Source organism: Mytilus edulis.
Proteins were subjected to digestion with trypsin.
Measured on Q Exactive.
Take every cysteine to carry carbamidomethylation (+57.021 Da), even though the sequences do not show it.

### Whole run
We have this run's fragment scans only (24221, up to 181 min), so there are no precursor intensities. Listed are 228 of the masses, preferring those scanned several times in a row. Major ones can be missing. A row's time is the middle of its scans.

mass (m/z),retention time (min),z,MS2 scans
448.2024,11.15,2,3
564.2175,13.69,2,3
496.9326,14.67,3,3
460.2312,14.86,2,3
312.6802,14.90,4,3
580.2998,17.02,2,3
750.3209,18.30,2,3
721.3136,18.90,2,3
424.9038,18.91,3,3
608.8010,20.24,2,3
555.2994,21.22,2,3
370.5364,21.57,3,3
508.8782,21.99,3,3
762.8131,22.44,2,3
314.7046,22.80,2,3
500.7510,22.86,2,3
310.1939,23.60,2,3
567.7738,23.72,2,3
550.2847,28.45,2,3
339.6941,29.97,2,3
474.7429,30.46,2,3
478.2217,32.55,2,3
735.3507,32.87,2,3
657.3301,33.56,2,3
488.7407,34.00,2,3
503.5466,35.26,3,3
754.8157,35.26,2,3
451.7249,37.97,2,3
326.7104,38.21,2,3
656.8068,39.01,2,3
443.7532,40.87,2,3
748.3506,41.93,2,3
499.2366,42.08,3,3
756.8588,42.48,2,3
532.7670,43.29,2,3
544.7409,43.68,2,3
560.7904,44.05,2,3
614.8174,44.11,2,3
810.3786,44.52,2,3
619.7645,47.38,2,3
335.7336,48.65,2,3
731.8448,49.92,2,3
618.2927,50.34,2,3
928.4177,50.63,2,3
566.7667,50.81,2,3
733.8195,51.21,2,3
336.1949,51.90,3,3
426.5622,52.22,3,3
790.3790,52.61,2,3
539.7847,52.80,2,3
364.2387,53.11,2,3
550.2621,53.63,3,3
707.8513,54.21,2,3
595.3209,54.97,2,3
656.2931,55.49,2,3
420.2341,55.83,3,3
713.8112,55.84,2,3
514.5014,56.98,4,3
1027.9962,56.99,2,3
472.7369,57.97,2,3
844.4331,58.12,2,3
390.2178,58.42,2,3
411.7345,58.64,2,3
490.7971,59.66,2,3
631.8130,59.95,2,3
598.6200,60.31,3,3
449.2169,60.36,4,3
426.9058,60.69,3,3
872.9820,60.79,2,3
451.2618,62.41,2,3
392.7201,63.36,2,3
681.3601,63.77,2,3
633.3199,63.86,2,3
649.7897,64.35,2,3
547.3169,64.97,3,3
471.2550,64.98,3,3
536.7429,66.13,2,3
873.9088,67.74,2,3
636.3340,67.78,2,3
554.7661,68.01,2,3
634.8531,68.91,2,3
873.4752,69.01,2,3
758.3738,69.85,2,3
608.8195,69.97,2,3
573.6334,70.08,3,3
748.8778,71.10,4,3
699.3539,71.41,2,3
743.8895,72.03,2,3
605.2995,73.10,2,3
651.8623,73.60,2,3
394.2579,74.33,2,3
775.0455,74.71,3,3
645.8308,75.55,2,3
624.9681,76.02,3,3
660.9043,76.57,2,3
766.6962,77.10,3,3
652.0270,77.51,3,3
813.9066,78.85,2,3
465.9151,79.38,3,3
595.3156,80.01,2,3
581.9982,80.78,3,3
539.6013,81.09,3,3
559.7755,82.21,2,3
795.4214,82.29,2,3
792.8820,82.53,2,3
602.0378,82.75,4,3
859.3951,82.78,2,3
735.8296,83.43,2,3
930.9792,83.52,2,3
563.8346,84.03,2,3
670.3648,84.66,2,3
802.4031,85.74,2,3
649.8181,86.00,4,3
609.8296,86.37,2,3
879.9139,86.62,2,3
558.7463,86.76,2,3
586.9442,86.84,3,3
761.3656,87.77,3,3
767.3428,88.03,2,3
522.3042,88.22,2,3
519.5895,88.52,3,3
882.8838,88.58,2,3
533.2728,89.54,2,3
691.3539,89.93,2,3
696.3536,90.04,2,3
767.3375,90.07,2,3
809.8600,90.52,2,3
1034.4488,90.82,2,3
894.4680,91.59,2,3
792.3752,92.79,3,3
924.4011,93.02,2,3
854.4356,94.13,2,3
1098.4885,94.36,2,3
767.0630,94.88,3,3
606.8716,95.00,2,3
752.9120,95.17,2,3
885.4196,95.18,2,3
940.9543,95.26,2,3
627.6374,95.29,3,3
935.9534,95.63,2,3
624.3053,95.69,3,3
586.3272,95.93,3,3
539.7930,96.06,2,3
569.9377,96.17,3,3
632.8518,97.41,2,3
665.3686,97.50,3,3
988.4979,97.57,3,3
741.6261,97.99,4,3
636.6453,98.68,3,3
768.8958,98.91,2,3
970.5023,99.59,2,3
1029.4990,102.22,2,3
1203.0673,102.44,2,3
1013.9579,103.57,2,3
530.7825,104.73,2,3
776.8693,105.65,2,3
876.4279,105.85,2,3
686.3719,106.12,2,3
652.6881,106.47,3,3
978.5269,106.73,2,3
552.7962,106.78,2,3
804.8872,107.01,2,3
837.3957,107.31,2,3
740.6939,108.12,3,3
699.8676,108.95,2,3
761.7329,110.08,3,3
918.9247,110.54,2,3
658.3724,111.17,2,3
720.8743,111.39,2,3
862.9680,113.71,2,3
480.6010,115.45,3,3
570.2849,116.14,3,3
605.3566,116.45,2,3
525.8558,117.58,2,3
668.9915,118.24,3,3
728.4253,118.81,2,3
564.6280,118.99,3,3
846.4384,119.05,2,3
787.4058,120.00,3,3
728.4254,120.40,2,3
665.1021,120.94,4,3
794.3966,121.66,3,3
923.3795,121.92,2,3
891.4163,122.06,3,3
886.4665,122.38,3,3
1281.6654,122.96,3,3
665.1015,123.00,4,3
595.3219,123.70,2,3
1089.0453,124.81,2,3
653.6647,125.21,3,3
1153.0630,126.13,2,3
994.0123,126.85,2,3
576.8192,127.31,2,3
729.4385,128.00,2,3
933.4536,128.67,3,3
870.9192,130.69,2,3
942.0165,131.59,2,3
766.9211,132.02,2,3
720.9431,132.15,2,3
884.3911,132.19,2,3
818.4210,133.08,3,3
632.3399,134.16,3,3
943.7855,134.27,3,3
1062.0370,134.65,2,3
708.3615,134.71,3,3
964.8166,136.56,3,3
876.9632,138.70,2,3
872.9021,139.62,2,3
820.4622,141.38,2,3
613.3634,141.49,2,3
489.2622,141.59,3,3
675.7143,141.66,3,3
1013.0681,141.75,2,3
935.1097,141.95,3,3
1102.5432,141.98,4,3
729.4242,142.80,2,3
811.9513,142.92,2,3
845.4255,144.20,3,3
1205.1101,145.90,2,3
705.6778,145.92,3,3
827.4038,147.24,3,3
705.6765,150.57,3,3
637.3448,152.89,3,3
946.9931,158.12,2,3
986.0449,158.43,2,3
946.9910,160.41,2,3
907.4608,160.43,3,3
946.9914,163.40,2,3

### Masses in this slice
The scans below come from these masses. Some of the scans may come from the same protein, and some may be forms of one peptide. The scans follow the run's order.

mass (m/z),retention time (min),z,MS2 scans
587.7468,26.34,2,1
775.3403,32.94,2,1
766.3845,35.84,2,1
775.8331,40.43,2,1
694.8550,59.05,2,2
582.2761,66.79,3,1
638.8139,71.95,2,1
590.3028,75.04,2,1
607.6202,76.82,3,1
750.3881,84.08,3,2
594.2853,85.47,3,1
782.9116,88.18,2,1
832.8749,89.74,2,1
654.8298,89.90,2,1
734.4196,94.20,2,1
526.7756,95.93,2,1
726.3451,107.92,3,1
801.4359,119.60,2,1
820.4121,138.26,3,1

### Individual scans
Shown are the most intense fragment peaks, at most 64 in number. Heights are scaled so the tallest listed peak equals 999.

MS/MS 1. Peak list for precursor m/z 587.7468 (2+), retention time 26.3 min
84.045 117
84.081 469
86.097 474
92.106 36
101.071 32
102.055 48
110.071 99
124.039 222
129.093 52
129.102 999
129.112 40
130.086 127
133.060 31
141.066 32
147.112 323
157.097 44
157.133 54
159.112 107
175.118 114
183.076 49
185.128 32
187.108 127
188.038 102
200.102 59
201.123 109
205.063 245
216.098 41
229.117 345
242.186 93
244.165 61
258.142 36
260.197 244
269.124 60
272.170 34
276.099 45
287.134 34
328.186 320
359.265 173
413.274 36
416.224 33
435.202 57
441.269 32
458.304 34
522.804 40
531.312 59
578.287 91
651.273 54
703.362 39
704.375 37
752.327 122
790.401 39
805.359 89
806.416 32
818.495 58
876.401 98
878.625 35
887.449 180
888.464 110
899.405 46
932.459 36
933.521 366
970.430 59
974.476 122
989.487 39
Best match: GM[Oxidation]AFTTDCQK
Certainty: 90%
Protein: Choice-of-anchor I domain-containing protein (MEDL_38090, A0A8S3SZC2)
What each peak is:
Q-NH3 immonium: 84.045
K-NH3 immonium: 84.081
Q immonium: 101.071
y1-H2O: 129.102
y1-NH3: 130.086
b2-CH4SO: 141.066
y1: 147.112
b2: 205.063
y2-NH3: 258.142
b3: 276.099
y3: 435.202
y5: 651.273
y6: 752.327
y7: 899.405
y8: 970.430

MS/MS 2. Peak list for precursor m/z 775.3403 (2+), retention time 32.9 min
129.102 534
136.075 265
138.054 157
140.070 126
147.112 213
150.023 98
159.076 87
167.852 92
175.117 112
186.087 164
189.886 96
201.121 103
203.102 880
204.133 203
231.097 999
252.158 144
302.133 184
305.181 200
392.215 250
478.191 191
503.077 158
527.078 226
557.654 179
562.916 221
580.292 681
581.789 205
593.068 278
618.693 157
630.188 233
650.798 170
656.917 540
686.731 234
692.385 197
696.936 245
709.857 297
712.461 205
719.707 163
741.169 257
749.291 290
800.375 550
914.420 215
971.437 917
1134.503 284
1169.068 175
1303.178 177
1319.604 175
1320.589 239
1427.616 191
Best match: TEANYGNGYSTSTGK
Certainty: 99%
Protein: COL8A (MEDL_31704, A0A8S3SIW3)
What each peak is:
y1-H2O: 129.102
Y immonium: 136.075
y1: 147.112
TG internal: 159.076
AN internal: 186.087
a2: 203.102
y2: 204.133
b2: 231.097
b3: 302.133
y3: 305.181
y4: 392.215
EANY internal: 478.191
y6: 580.292
y8: 800.375
y9: 914.420
y10: 971.437
y11: 1134.503

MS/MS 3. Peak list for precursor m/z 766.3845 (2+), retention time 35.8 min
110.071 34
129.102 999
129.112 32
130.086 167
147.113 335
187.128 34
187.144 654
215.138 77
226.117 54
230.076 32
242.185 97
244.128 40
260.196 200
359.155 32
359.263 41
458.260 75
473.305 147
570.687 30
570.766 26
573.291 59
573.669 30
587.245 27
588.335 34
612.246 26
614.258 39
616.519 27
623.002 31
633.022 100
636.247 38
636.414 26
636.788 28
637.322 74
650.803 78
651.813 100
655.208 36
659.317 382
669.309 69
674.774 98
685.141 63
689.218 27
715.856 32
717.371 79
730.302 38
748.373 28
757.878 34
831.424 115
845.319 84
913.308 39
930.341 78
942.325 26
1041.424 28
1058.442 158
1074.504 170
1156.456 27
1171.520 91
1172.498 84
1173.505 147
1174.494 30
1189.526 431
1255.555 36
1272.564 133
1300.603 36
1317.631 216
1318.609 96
Best match: TLKDDQNEDNVIK
Certainty: 99%
Protein: Uncharacterized protein (MEDL_52859, A0A8S3UD51)
What each peak is:
y1-H2O: 129.102
y1-NH3: 130.086
y1: 147.113
a2: 187.144
b2: 215.138
DN internal: 230.076
y2-H2O: 242.185
KD internal: 244.128
y2: 260.196
KDD internal: 359.155
y3: 359.263
b4: 458.260
y4: 473.305
b5: 573.291
b10++: 587.245
y5: 588.335
b11++: 636.788
y11-NH3++: 650.803
y11++: 659.317
y12++: 715.856
y6: 717.371
precursor-NH3++: 757.878
y7: 831.424
y9: 1074.504
b10-NH3: 1156.456
y10-H2O: 1171.520
y10-NH3: 1172.498
b10: 1173.505
y10: 1189.526
b11-NH3: 1255.555
b11: 1272.564
y11-NH3: 1300.603
y11: 1317.631

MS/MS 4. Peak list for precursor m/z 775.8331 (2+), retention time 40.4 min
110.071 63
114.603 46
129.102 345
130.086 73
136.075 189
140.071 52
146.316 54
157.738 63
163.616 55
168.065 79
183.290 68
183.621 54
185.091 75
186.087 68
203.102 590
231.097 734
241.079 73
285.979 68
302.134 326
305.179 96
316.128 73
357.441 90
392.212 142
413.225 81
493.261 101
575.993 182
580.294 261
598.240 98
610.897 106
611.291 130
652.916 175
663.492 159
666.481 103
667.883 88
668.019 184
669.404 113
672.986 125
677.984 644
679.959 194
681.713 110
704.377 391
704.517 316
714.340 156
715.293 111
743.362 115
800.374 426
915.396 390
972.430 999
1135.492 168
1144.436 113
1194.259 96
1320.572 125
Relative to scan 2, this peptide measures about 0.99 Da heavier. Shared peaks include scan 2's b2, b3, y3, y4, y6 and y8. Shifted by that mass: scan 2's y9 to 915.396, y10 to 972.430, y11 to 1135.492.
Best match: TEANYGN[Deamidated]GYSTSTGK
Certainty: 98%
Protein: COL8A (MEDL_31704, A0A8S3SIW3)
What each peak is:
y1-H2O: 129.102
y1-NH3: 130.086
Y immonium: 136.075
AN internal: 186.087
a2: 203.102
b2: 231.097
b3: 302.134
y3: 305.179
y4: 392.212
y5: 493.261
y6: 580.294
y7: 743.362
y8: 800.374
y9: 915.396
y10: 972.430
y11: 1135.492
y13: 1320.572

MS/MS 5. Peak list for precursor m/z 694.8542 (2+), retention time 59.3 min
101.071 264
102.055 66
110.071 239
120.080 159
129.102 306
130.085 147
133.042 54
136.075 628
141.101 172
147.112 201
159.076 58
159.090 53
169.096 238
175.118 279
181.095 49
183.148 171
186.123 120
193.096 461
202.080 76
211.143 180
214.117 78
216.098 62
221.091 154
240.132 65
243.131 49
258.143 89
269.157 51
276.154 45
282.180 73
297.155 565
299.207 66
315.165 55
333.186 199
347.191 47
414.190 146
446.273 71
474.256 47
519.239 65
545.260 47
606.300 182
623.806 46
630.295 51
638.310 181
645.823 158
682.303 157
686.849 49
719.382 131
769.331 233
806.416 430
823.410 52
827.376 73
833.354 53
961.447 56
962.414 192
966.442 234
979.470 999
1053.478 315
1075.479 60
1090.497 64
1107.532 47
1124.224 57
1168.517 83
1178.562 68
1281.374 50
Best match: IPAQPISYGDAEK
Certainty: 99%
Protein: Glutamate carboxypeptidase 2 (MEDL_12148, A0A8S3QRK2)
What each peak is:
Q immonium: 101.071
E immonium: 102.055
y1-H2O: 129.102
y1-NH3: 130.085
Y immonium: 136.075
y1: 147.112
a2: 183.148
b2: 211.143
y2-H2O: 258.143
y2: 276.154
b3: 282.180
PAQ internal: 297.155
y3: 347.191
y5: 519.239
y10-H2O++: 545.260
y12++: 638.310
y6: 682.303
y7: 769.331
y9: 979.470
y10-NH3: 1090.497
y10: 1107.532
y11: 1178.562

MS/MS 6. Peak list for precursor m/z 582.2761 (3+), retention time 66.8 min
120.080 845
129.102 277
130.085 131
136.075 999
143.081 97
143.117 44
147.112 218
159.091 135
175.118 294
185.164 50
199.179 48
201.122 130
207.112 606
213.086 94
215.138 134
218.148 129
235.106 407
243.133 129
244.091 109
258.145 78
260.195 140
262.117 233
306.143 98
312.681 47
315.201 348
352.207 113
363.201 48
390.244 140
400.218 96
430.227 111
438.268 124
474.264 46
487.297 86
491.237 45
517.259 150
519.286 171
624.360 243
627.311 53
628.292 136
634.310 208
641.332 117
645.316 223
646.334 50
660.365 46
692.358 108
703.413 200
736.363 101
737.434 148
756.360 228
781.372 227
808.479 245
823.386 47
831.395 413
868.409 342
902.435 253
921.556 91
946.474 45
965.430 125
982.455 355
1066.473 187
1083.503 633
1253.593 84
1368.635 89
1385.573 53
Best match: YAAADGLTNSFDESKR
Certainty: 99%
Protein: Choice-of-anchor I domain-containing protein (MEDL_38090, A0A8S3SZC2)
What each peak is:
F immonium: 120.080
Y immonium: 136.075
AA internal: 143.081
y1: 175.118
a2: 207.112
LT internal: 215.138
b2: 235.106
ADG internal: 244.091
b3: 306.143
y3: 390.244
y4: 519.286
y11++: 627.311
y5: 634.310
y6: 781.372
y7: 868.409
y8-NH3: 965.430
y8: 982.455
y9-NH3: 1066.473
y9: 1083.503
y11: 1253.593
y12: 1368.635

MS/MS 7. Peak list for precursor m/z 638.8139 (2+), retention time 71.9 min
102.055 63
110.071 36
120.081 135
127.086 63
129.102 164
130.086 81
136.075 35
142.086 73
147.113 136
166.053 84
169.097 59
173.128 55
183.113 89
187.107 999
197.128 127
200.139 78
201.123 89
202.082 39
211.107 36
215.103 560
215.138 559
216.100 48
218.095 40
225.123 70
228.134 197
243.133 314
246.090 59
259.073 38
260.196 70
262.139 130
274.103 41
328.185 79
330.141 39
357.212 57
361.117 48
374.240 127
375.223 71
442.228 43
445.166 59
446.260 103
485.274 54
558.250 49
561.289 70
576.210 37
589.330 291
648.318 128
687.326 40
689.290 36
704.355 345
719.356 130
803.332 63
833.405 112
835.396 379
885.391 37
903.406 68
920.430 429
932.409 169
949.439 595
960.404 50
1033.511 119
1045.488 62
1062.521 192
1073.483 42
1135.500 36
Best match: no confident match

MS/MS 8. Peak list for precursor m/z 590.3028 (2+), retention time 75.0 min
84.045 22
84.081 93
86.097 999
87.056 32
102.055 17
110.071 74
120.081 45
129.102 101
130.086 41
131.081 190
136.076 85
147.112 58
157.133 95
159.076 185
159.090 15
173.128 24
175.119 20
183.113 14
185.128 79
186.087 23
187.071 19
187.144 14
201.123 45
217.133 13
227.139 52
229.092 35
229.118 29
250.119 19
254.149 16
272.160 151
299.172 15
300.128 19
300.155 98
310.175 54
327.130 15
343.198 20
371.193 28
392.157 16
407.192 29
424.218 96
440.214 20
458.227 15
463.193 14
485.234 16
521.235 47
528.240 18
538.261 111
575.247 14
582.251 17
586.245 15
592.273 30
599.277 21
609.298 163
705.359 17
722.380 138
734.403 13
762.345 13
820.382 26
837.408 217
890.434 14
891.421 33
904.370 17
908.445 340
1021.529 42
Best match: SAIADLANNYK
Certainty: 99%
Protein: Aconitate hydratase, mitochondrial (MEDL_32490, A0A8S3SJQ9)
What each peak is:
K-NH3 immonium: 84.081
L/I immonium: 86.097
N immonium: 87.056
y1-H2O: 129.102
y1-NH3: 130.086
a2: 131.081
Y immonium: 136.076
y1: 147.112
AI-CO internal: 157.133
b2: 159.076
AI internal: 185.128
AN internal: 186.087
AD internal: 187.071
DL-CO internal: 201.123
NN internal: 229.092
DL internal: 229.118
b3-H2O: 254.149
b3: 272.160
LAN internal: 299.172
ANN internal: 300.128
IAD internal: 300.155
y2: 310.175
b4: 343.198
AIAD internal: 371.193
NNY internal: 392.157
y3-NH3: 407.192
y3: 424.218
b5-H2O: 440.214
b5: 458.227
ANNY internal: 463.193
y4-NH3: 521.235
y4: 538.261
y5-NH3: 592.273
y5: 609.298
y6-NH3: 705.359
y6: 722.380
y7-NH3: 820.382
y7: 837.408
y8-H2O: 890.434
y8-NH3: 891.421
y8: 908.445
y9: 1021.529

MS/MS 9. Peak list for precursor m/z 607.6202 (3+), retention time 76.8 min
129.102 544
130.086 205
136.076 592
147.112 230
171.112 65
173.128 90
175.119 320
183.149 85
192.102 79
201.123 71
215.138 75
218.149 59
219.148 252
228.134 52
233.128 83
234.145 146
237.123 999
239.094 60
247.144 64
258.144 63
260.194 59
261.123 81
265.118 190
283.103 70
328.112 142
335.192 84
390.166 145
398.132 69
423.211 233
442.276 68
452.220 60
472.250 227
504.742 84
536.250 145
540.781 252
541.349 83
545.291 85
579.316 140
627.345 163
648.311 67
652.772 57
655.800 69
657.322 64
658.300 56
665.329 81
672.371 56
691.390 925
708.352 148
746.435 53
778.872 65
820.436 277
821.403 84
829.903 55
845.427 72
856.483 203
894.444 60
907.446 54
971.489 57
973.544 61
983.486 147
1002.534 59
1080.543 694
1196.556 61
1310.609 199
Best match: TYFVDDPYEPYQKR
Certainty: 99%
Protein: Large ribosomal subunit protein bL35m (MEDL_49669, A0A8S3TU58)
What each peak is:
Y immonium: 136.076
y1: 175.119
FV-CO internal: 219.148
PY-CO internal: 233.128
a2: 237.123
FV internal: 247.144
PY internal: 261.123
b2: 265.118
DDP internal: 328.112
PYE internal: 390.166
y8++: 540.781
y10++: 655.800
y5: 691.390
y12++: 778.872
y6: 820.436
y7: 983.486
y8: 1080.543
y10: 1310.609

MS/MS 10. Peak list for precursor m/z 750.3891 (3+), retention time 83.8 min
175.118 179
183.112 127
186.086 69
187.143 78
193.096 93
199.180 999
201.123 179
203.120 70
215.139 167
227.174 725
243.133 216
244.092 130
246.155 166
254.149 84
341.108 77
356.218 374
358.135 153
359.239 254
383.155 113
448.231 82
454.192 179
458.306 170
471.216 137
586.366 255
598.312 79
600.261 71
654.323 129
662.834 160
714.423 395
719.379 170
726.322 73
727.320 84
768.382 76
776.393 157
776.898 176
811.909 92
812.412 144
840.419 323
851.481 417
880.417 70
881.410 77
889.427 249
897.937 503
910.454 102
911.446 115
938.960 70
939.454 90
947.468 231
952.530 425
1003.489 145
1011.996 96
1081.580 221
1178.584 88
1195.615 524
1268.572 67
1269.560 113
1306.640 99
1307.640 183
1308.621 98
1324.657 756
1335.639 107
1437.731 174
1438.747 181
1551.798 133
Best match: no peptide assigned

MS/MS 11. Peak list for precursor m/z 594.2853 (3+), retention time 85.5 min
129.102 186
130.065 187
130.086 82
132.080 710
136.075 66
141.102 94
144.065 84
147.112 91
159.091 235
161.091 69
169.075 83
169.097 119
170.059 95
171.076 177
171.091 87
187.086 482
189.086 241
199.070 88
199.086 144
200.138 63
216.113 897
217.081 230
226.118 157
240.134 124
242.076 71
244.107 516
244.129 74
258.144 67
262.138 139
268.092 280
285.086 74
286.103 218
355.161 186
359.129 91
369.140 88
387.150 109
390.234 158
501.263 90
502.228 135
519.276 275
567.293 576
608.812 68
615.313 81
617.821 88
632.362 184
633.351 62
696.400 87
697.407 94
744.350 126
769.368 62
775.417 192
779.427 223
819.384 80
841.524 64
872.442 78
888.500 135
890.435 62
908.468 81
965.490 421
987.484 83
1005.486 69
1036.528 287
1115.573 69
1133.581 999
Best match: GWDTSTPAGEFIEKDK
Certainty: 99%
Protein: Oxaloacetate tautomerase FAHD1, mitochondrial (MEDL_37561, A0A8S3T1B3)
What each peak is:
y1-H2O: 129.102
y1-NH3: 130.086
PA-CO internal: 141.102
y1: 147.112
W immonium: 159.091
TS-CO internal: 161.091
PA internal: 169.097
TS-H2O internal: 171.076
TS internal: 189.086
DT-H2O internal: 199.070
a2: 216.113
DT internal: 217.081
PAG internal: 226.118
EK-H2O internal: 240.134
b2: 244.107
y2-H2O: 244.129
EK internal: 258.144
y2: 262.138
PAGE internal: 355.161
y3: 390.234
y4-H2O: 501.263
PAGEF internal: 502.228
y4: 519.276
y10++: 567.293
y11-H2O++: 608.812
PAGEFI internal: 615.313
y11++: 617.821
y5: 632.362
y14++: 769.368
y6: 779.427
y7: 908.468
y8: 965.490
y9: 1036.528
y10-H2O: 1115.573
y10: 1133.581

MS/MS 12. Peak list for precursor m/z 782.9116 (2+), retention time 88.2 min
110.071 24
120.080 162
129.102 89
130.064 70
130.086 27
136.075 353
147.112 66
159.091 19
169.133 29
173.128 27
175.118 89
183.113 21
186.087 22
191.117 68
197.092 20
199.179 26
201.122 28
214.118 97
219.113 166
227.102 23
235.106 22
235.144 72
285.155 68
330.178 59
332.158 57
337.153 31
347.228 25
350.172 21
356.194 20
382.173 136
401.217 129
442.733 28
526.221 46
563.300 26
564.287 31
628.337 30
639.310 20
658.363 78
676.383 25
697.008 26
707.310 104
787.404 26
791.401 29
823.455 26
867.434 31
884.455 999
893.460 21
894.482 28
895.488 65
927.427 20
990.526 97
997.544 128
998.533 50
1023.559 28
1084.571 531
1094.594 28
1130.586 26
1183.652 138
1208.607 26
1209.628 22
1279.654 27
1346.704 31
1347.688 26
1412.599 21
Best match: FAYVSLPENNAIAR
Certainty: 99%
Protein: Choice-of-anchor I domain-containing protein (MEDL_38090, A0A8S3SZC2)
What each peak is:
F immonium: 120.080
Y immonium: 136.075
SL-CO internal: 173.128
y1: 175.118
SL-H2O internal: 183.113
NA internal: 186.087
a2: 191.117
SL internal: 201.122
b2: 219.113
PE internal: 227.102
AY internal: 235.106
YVS-H2O internal: 332.158
YVS internal: 350.172
b3: 382.173
y8++: 442.733
PENNA internal: 526.221
PENNAI internal: 639.310
y6: 658.363
y7: 787.404
y8-NH3: 867.434
y8: 884.455
y9: 997.544
y10: 1084.571
y12: 1346.704

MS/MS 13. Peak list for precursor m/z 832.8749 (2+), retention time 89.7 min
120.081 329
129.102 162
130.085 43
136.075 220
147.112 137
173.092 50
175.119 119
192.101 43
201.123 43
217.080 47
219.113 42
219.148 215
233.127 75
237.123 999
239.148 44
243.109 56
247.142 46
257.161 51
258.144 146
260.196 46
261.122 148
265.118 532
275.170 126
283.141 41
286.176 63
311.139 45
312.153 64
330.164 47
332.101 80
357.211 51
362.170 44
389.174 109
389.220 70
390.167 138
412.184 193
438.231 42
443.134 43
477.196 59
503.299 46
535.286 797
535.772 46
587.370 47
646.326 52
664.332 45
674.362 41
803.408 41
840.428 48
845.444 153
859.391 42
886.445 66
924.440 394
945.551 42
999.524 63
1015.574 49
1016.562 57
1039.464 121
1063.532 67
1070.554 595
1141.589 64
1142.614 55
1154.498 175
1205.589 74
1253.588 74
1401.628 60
Against scan 9, this peptide measures about 156.10 Da lighter. The peaks in common include that scan's b2. Moved by the same mass: that scan's y5 to 535.286 (y4 here), y6 to 664.332 (y5 here), y8 to 924.440 (y7 here), y10 to 1154.498 (y9 here).
Best match: TYFVDDPYEPYQK
Certainty: 99%
Protein: Large ribosomal subunit protein bL35m (MEDL_49669, A0A8S3TU58)
What each peak is:
F immonium: 120.081
y1-H2O: 129.102
y1-NH3: 130.085
Y immonium: 136.075
y1: 147.112
FV-CO internal: 219.148
PY-CO internal: 233.127
a2: 237.123
FV internal: 247.142
y2-H2O: 257.161
y2-NH3: 258.144
PY internal: 261.122
b2: 265.118
y2: 275.170
YF-CO internal: 283.141
YF internal: 311.139
FVD internal: 362.170
PYE internal: 390.167
b3: 412.184
y3: 438.231
FVDD internal: 477.196
y4: 535.286
y5-H2O: 646.326
y5: 664.332
y7: 924.440
y8: 1039.464
y9: 1154.498

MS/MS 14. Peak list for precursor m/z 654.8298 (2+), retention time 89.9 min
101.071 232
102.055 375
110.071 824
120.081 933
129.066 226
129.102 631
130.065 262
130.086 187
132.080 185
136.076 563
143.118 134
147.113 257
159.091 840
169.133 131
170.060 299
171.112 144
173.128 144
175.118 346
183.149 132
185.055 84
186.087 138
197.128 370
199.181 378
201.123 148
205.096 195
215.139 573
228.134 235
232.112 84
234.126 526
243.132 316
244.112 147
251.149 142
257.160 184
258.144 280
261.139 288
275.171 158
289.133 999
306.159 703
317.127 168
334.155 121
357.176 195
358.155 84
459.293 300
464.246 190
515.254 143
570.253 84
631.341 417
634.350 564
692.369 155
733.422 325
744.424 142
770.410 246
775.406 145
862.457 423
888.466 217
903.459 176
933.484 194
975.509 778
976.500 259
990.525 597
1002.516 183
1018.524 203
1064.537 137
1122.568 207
Best match: WFSGSIGDAIQK
Certainty: 99%
Protein: UBX domain-containing protein (MEDL_2534, A0A8S3PSL5)
What each peak is:
Q immonium: 101.071
F immonium: 120.081
y1-H2O: 129.102
y1-NH3: 130.086
y1: 147.113
W immonium: 159.091
y2-H2O: 257.160
y2-NH3: 258.144
y2: 275.171
a2: 306.159
b2: 334.155
IGDA internal: 357.176
y4: 459.293
y6: 631.341
y7: 744.424
y10: 975.509
y11: 1122.568

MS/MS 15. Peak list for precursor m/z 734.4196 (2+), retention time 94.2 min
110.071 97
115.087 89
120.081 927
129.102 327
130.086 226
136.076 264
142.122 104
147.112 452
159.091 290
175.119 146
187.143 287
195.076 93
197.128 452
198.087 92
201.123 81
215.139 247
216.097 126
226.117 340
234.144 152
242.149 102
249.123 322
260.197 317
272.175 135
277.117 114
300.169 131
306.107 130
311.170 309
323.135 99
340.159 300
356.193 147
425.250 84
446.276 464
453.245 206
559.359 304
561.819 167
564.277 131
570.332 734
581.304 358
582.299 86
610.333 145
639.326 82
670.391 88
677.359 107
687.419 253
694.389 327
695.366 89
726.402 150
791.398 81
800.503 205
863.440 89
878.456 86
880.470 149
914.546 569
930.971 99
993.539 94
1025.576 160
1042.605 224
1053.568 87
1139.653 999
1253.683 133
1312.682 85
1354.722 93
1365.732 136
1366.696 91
Best match: ITNPQNLQIWLK
Certainty: 99%
Protein: Oxaloacetate tautomerase FAHD1, mitochondrial (MEDL_37561, A0A8S3T1B3)
What each peak is:
y1-H2O: 129.102
y1-NH3: 130.086
y1: 147.112
W immonium: 159.091
a2: 187.143
b2-H2O: 197.128
TN-H2O internal: 198.087
b2: 215.139
TN internal: 216.097
PQ internal: 226.117
LQ internal: 242.149
y2: 260.197
IW-CO internal: 272.175
IW internal: 300.169
b3-H2O: 311.170
NPQ internal: 340.159
QNL internal: 356.193
y3: 446.276
PQNL internal: 453.245
y4: 559.359
y9-NH3++: 561.819
y9++: 570.332
PQNLQ internal: 581.304
y5-NH3: 670.391
y5: 687.419
PQNLQI internal: 694.389
y6: 800.503
y7: 914.546
y8-NH3: 1025.576
y8: 1042.605
y9: 1139.653
y10: 1253.683

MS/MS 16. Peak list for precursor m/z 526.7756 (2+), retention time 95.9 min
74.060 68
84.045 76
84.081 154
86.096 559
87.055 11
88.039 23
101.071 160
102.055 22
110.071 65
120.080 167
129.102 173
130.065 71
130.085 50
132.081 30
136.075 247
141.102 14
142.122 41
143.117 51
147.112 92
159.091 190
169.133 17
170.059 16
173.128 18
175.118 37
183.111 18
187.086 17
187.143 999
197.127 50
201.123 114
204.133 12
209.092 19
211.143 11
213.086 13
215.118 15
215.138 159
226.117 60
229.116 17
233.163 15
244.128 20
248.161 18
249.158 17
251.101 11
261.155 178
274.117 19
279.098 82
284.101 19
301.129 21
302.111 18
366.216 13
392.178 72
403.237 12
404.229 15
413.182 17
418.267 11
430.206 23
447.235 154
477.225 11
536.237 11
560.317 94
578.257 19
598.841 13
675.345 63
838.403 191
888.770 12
Best match: TLYDIWNK
Certainty: 99%
Protein: Glutamate carboxypeptidase 2 (MEDL_12148, A0A8S3QRK2)
What each peak is:
a1: 74.060
K-NH3 immonium: 84.081
L/I immonium: 86.096
N immonium: 87.055
D immonium: 88.039
y1-H2O: 129.102
y1-NH3: 130.085
Y immonium: 136.075
y1: 147.112
W immonium: 159.091
a2: 187.143
b2-H2O: 197.127
DI-CO internal: 201.123
b2: 215.138
DI internal: 229.116
y2-NH3: 244.128
YD-CO internal: 251.101
y2: 261.155
YD internal: 279.098
WN internal: 301.129
LYD internal: 392.178
y3-NH3: 430.206
y3: 447.235
y4: 560.317
YDIW internal: 578.257
y5: 675.345
y6: 838.403

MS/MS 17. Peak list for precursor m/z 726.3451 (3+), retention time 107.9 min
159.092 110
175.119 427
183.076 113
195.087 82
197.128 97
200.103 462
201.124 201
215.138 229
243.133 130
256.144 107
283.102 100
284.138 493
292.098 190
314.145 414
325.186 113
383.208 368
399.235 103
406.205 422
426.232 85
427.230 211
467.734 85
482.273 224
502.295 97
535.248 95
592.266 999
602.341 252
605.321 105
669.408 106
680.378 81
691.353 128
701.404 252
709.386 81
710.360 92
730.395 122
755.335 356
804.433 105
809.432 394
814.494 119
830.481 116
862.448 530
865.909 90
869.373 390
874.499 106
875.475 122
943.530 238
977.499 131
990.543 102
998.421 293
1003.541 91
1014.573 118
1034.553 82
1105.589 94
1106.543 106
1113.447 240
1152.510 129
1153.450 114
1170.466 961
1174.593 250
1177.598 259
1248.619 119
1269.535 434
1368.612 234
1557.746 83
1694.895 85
Best match: AQNLPWVVVGDENYGEGSSR
Certainty: 99%
Protein: Aconitate hydratase, mitochondrial (MEDL_32490, A0A8S3SJQ9)
What each peak is:
W immonium: 159.092
y1: 175.119
b2-NH3: 183.076
b2: 200.103
PW-CO internal: 256.144
PW internal: 284.138
b3: 314.145
NLP internal: 325.186
PWV internal: 383.208
a4: 399.235
y4: 406.205
b4: 427.230
PWVV internal: 482.273
y5: 535.248
y6: 592.266
b6: 710.360
y7: 755.335
b7: 809.432
y8: 869.373
b9-NH3: 990.543
y9: 998.421
y10: 1113.447
y11-NH3: 1153.450
y11: 1170.466
y12: 1269.535
y13: 1368.612

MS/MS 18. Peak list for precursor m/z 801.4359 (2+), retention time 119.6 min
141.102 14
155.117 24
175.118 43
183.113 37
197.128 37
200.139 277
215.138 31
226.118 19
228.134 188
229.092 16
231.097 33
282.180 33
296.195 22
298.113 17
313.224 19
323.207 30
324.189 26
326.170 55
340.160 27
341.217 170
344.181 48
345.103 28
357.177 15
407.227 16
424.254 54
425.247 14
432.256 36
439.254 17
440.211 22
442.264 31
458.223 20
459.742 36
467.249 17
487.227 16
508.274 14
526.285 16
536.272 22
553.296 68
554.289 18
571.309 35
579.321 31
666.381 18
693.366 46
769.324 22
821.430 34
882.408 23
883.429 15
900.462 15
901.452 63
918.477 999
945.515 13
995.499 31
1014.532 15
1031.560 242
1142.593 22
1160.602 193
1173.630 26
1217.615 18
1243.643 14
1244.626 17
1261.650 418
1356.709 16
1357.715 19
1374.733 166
Best match: NIITELLEPFDGLK
Certainty: 90%
Protein: Uncharacterized protein (MEDL_62728, A0A8S3V3U9)
What each peak is:
IT-H2O internal: 197.128
a2: 200.139
IT internal: 215.138
b2: 228.134
TE internal: 231.097
a3: 313.224
b3-H2O: 323.207
b3-NH3: 324.189
b3: 341.217
b4-H2O: 424.254
b4-NH3: 425.247
b4: 442.264
y8++: 459.742
b5-H2O: 553.296
b5-NH3: 554.289
b5: 571.309
y5: 579.321
b6-H2O: 666.381
y8-H2O: 900.462
y8-NH3: 901.452
y8: 918.477
y9-NH3: 1014.532
y9: 1031.560
y10-H2O: 1142.593
y10: 1160.602
y11-H2O: 1243.643
y11-NH3: 1244.626
y11: 1261.650
y12-H2O: 1356.709
y12-NH3: 1357.715
y12: 1374.733

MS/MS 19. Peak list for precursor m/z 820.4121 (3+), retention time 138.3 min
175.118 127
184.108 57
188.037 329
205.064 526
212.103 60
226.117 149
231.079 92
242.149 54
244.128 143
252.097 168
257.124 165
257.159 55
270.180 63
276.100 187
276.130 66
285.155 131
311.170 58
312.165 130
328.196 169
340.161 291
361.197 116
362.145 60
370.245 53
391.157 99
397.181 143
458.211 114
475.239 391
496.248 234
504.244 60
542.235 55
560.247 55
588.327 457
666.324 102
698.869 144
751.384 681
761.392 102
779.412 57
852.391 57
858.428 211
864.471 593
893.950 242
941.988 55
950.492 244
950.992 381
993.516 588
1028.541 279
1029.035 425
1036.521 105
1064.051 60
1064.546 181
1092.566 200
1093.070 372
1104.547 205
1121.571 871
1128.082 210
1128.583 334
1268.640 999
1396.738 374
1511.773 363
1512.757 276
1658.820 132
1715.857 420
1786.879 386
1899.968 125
Best match: unknown

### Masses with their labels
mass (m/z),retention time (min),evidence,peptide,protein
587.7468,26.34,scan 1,GM[Oxidation]AFTTDCQK,Choice-of-anchor I domain-containing protein (A0A8S3SZC2)
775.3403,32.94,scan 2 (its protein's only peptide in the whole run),TEANYGNGYSTSTGK,COL8A (A0A8S3SIW3) (rests on one peptide)
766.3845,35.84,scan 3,TLKDDQNEDNVIK,Uncharacterized protein (A0A8S3UD51)
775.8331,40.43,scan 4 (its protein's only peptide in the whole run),TEANYGN[Deamidated]GYSTSTGK,COL8A (A0A8S3SIW3) (rests on one peptide)
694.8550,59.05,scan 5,IPAQPISYGDAEK,Glutamate carboxypeptidase 2 (A0A8S3QRK2)
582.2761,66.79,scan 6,YAAADGLTNSFDESKR,Choice-of-anchor I domain-containing protein (A0A8S3SZC2)
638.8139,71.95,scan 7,unknown,-
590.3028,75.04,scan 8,SAIADLANNYK,"Aconitate hydratase, mitochondrial (A0A8S3SJQ9)"
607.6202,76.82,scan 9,TYFVDDPYEPYQKR,Large ribosomal subunit protein bL35m (A0A8S3TU58)
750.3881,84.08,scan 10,unknown,-
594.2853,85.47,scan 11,GWDTSTPAGEFIEKDK,"Oxaloacetate tautomerase FAHD1, mitochondrial (A0A8S3T1B3)"
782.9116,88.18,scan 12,FAYVSLPENNAIAR,Choice-of-anchor I domain-containing protein (A0A8S3SZC2)
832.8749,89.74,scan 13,TYFVDDPYEPYQK,Large ribosomal subunit protein bL35m (A0A8S3TU58)
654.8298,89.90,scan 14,WFSGSIGDAIQK,UBX domain-containing protein (A0A8S3PSL5)
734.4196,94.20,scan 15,ITNPQNLQIWLK,"Oxaloacetate tautomerase FAHD1, mitochondrial (A0A8S3T1B3)"
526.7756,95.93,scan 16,TLYDIWNK,Glutamate carboxypeptidase 2 (A0A8S3QRK2)
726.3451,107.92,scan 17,AQNLPWVVVGDENYGEGSSR,"Aconitate hydratase, mitochondrial (A0A8S3SJQ9)"
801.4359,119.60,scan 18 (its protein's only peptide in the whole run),NIITELLEPFDGLK,Uncharacterized protein (A0A8S3V3U9) (rests on one peptide)
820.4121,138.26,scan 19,unknown,-

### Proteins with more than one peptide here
- Scans 1, 6 and 12: 3 peptides of Choice-of-anchor I domain-containing protein (MEDL_38090, A0A8S3SZC2). These scans cover residues 680-689, 778-791 and 862-877 of its 1648 residues.
- Scans 5 and 16: 2 peptides of Glutamate carboxypeptidase 2 (MEDL_12148, A0A8S3QRK2). These scans cover residues 344-356 and 541-548 of its 795 residues.
- Scans 8 and 17: 2 peptides of Aconitate hydratase, mitochondrial (MEDL_32490, A0A8S3SJQ9). These scans cover residues 240-250 and 579-598 of its 707 residues.
- Scans 9 and 13: 2 peptides of Large ribosomal subunit protein bL35m (MEDL_49669, A0A8S3TU58). These scans cover residues 157-170 of its 187 residues.
- Scans 11 and 15: 2 peptides of Oxaloacetate tautomerase FAHD1, mitochondrial (MEDL_37561, A0A8S3T1B3). These scans cover residues 120-147 of its 218 residues.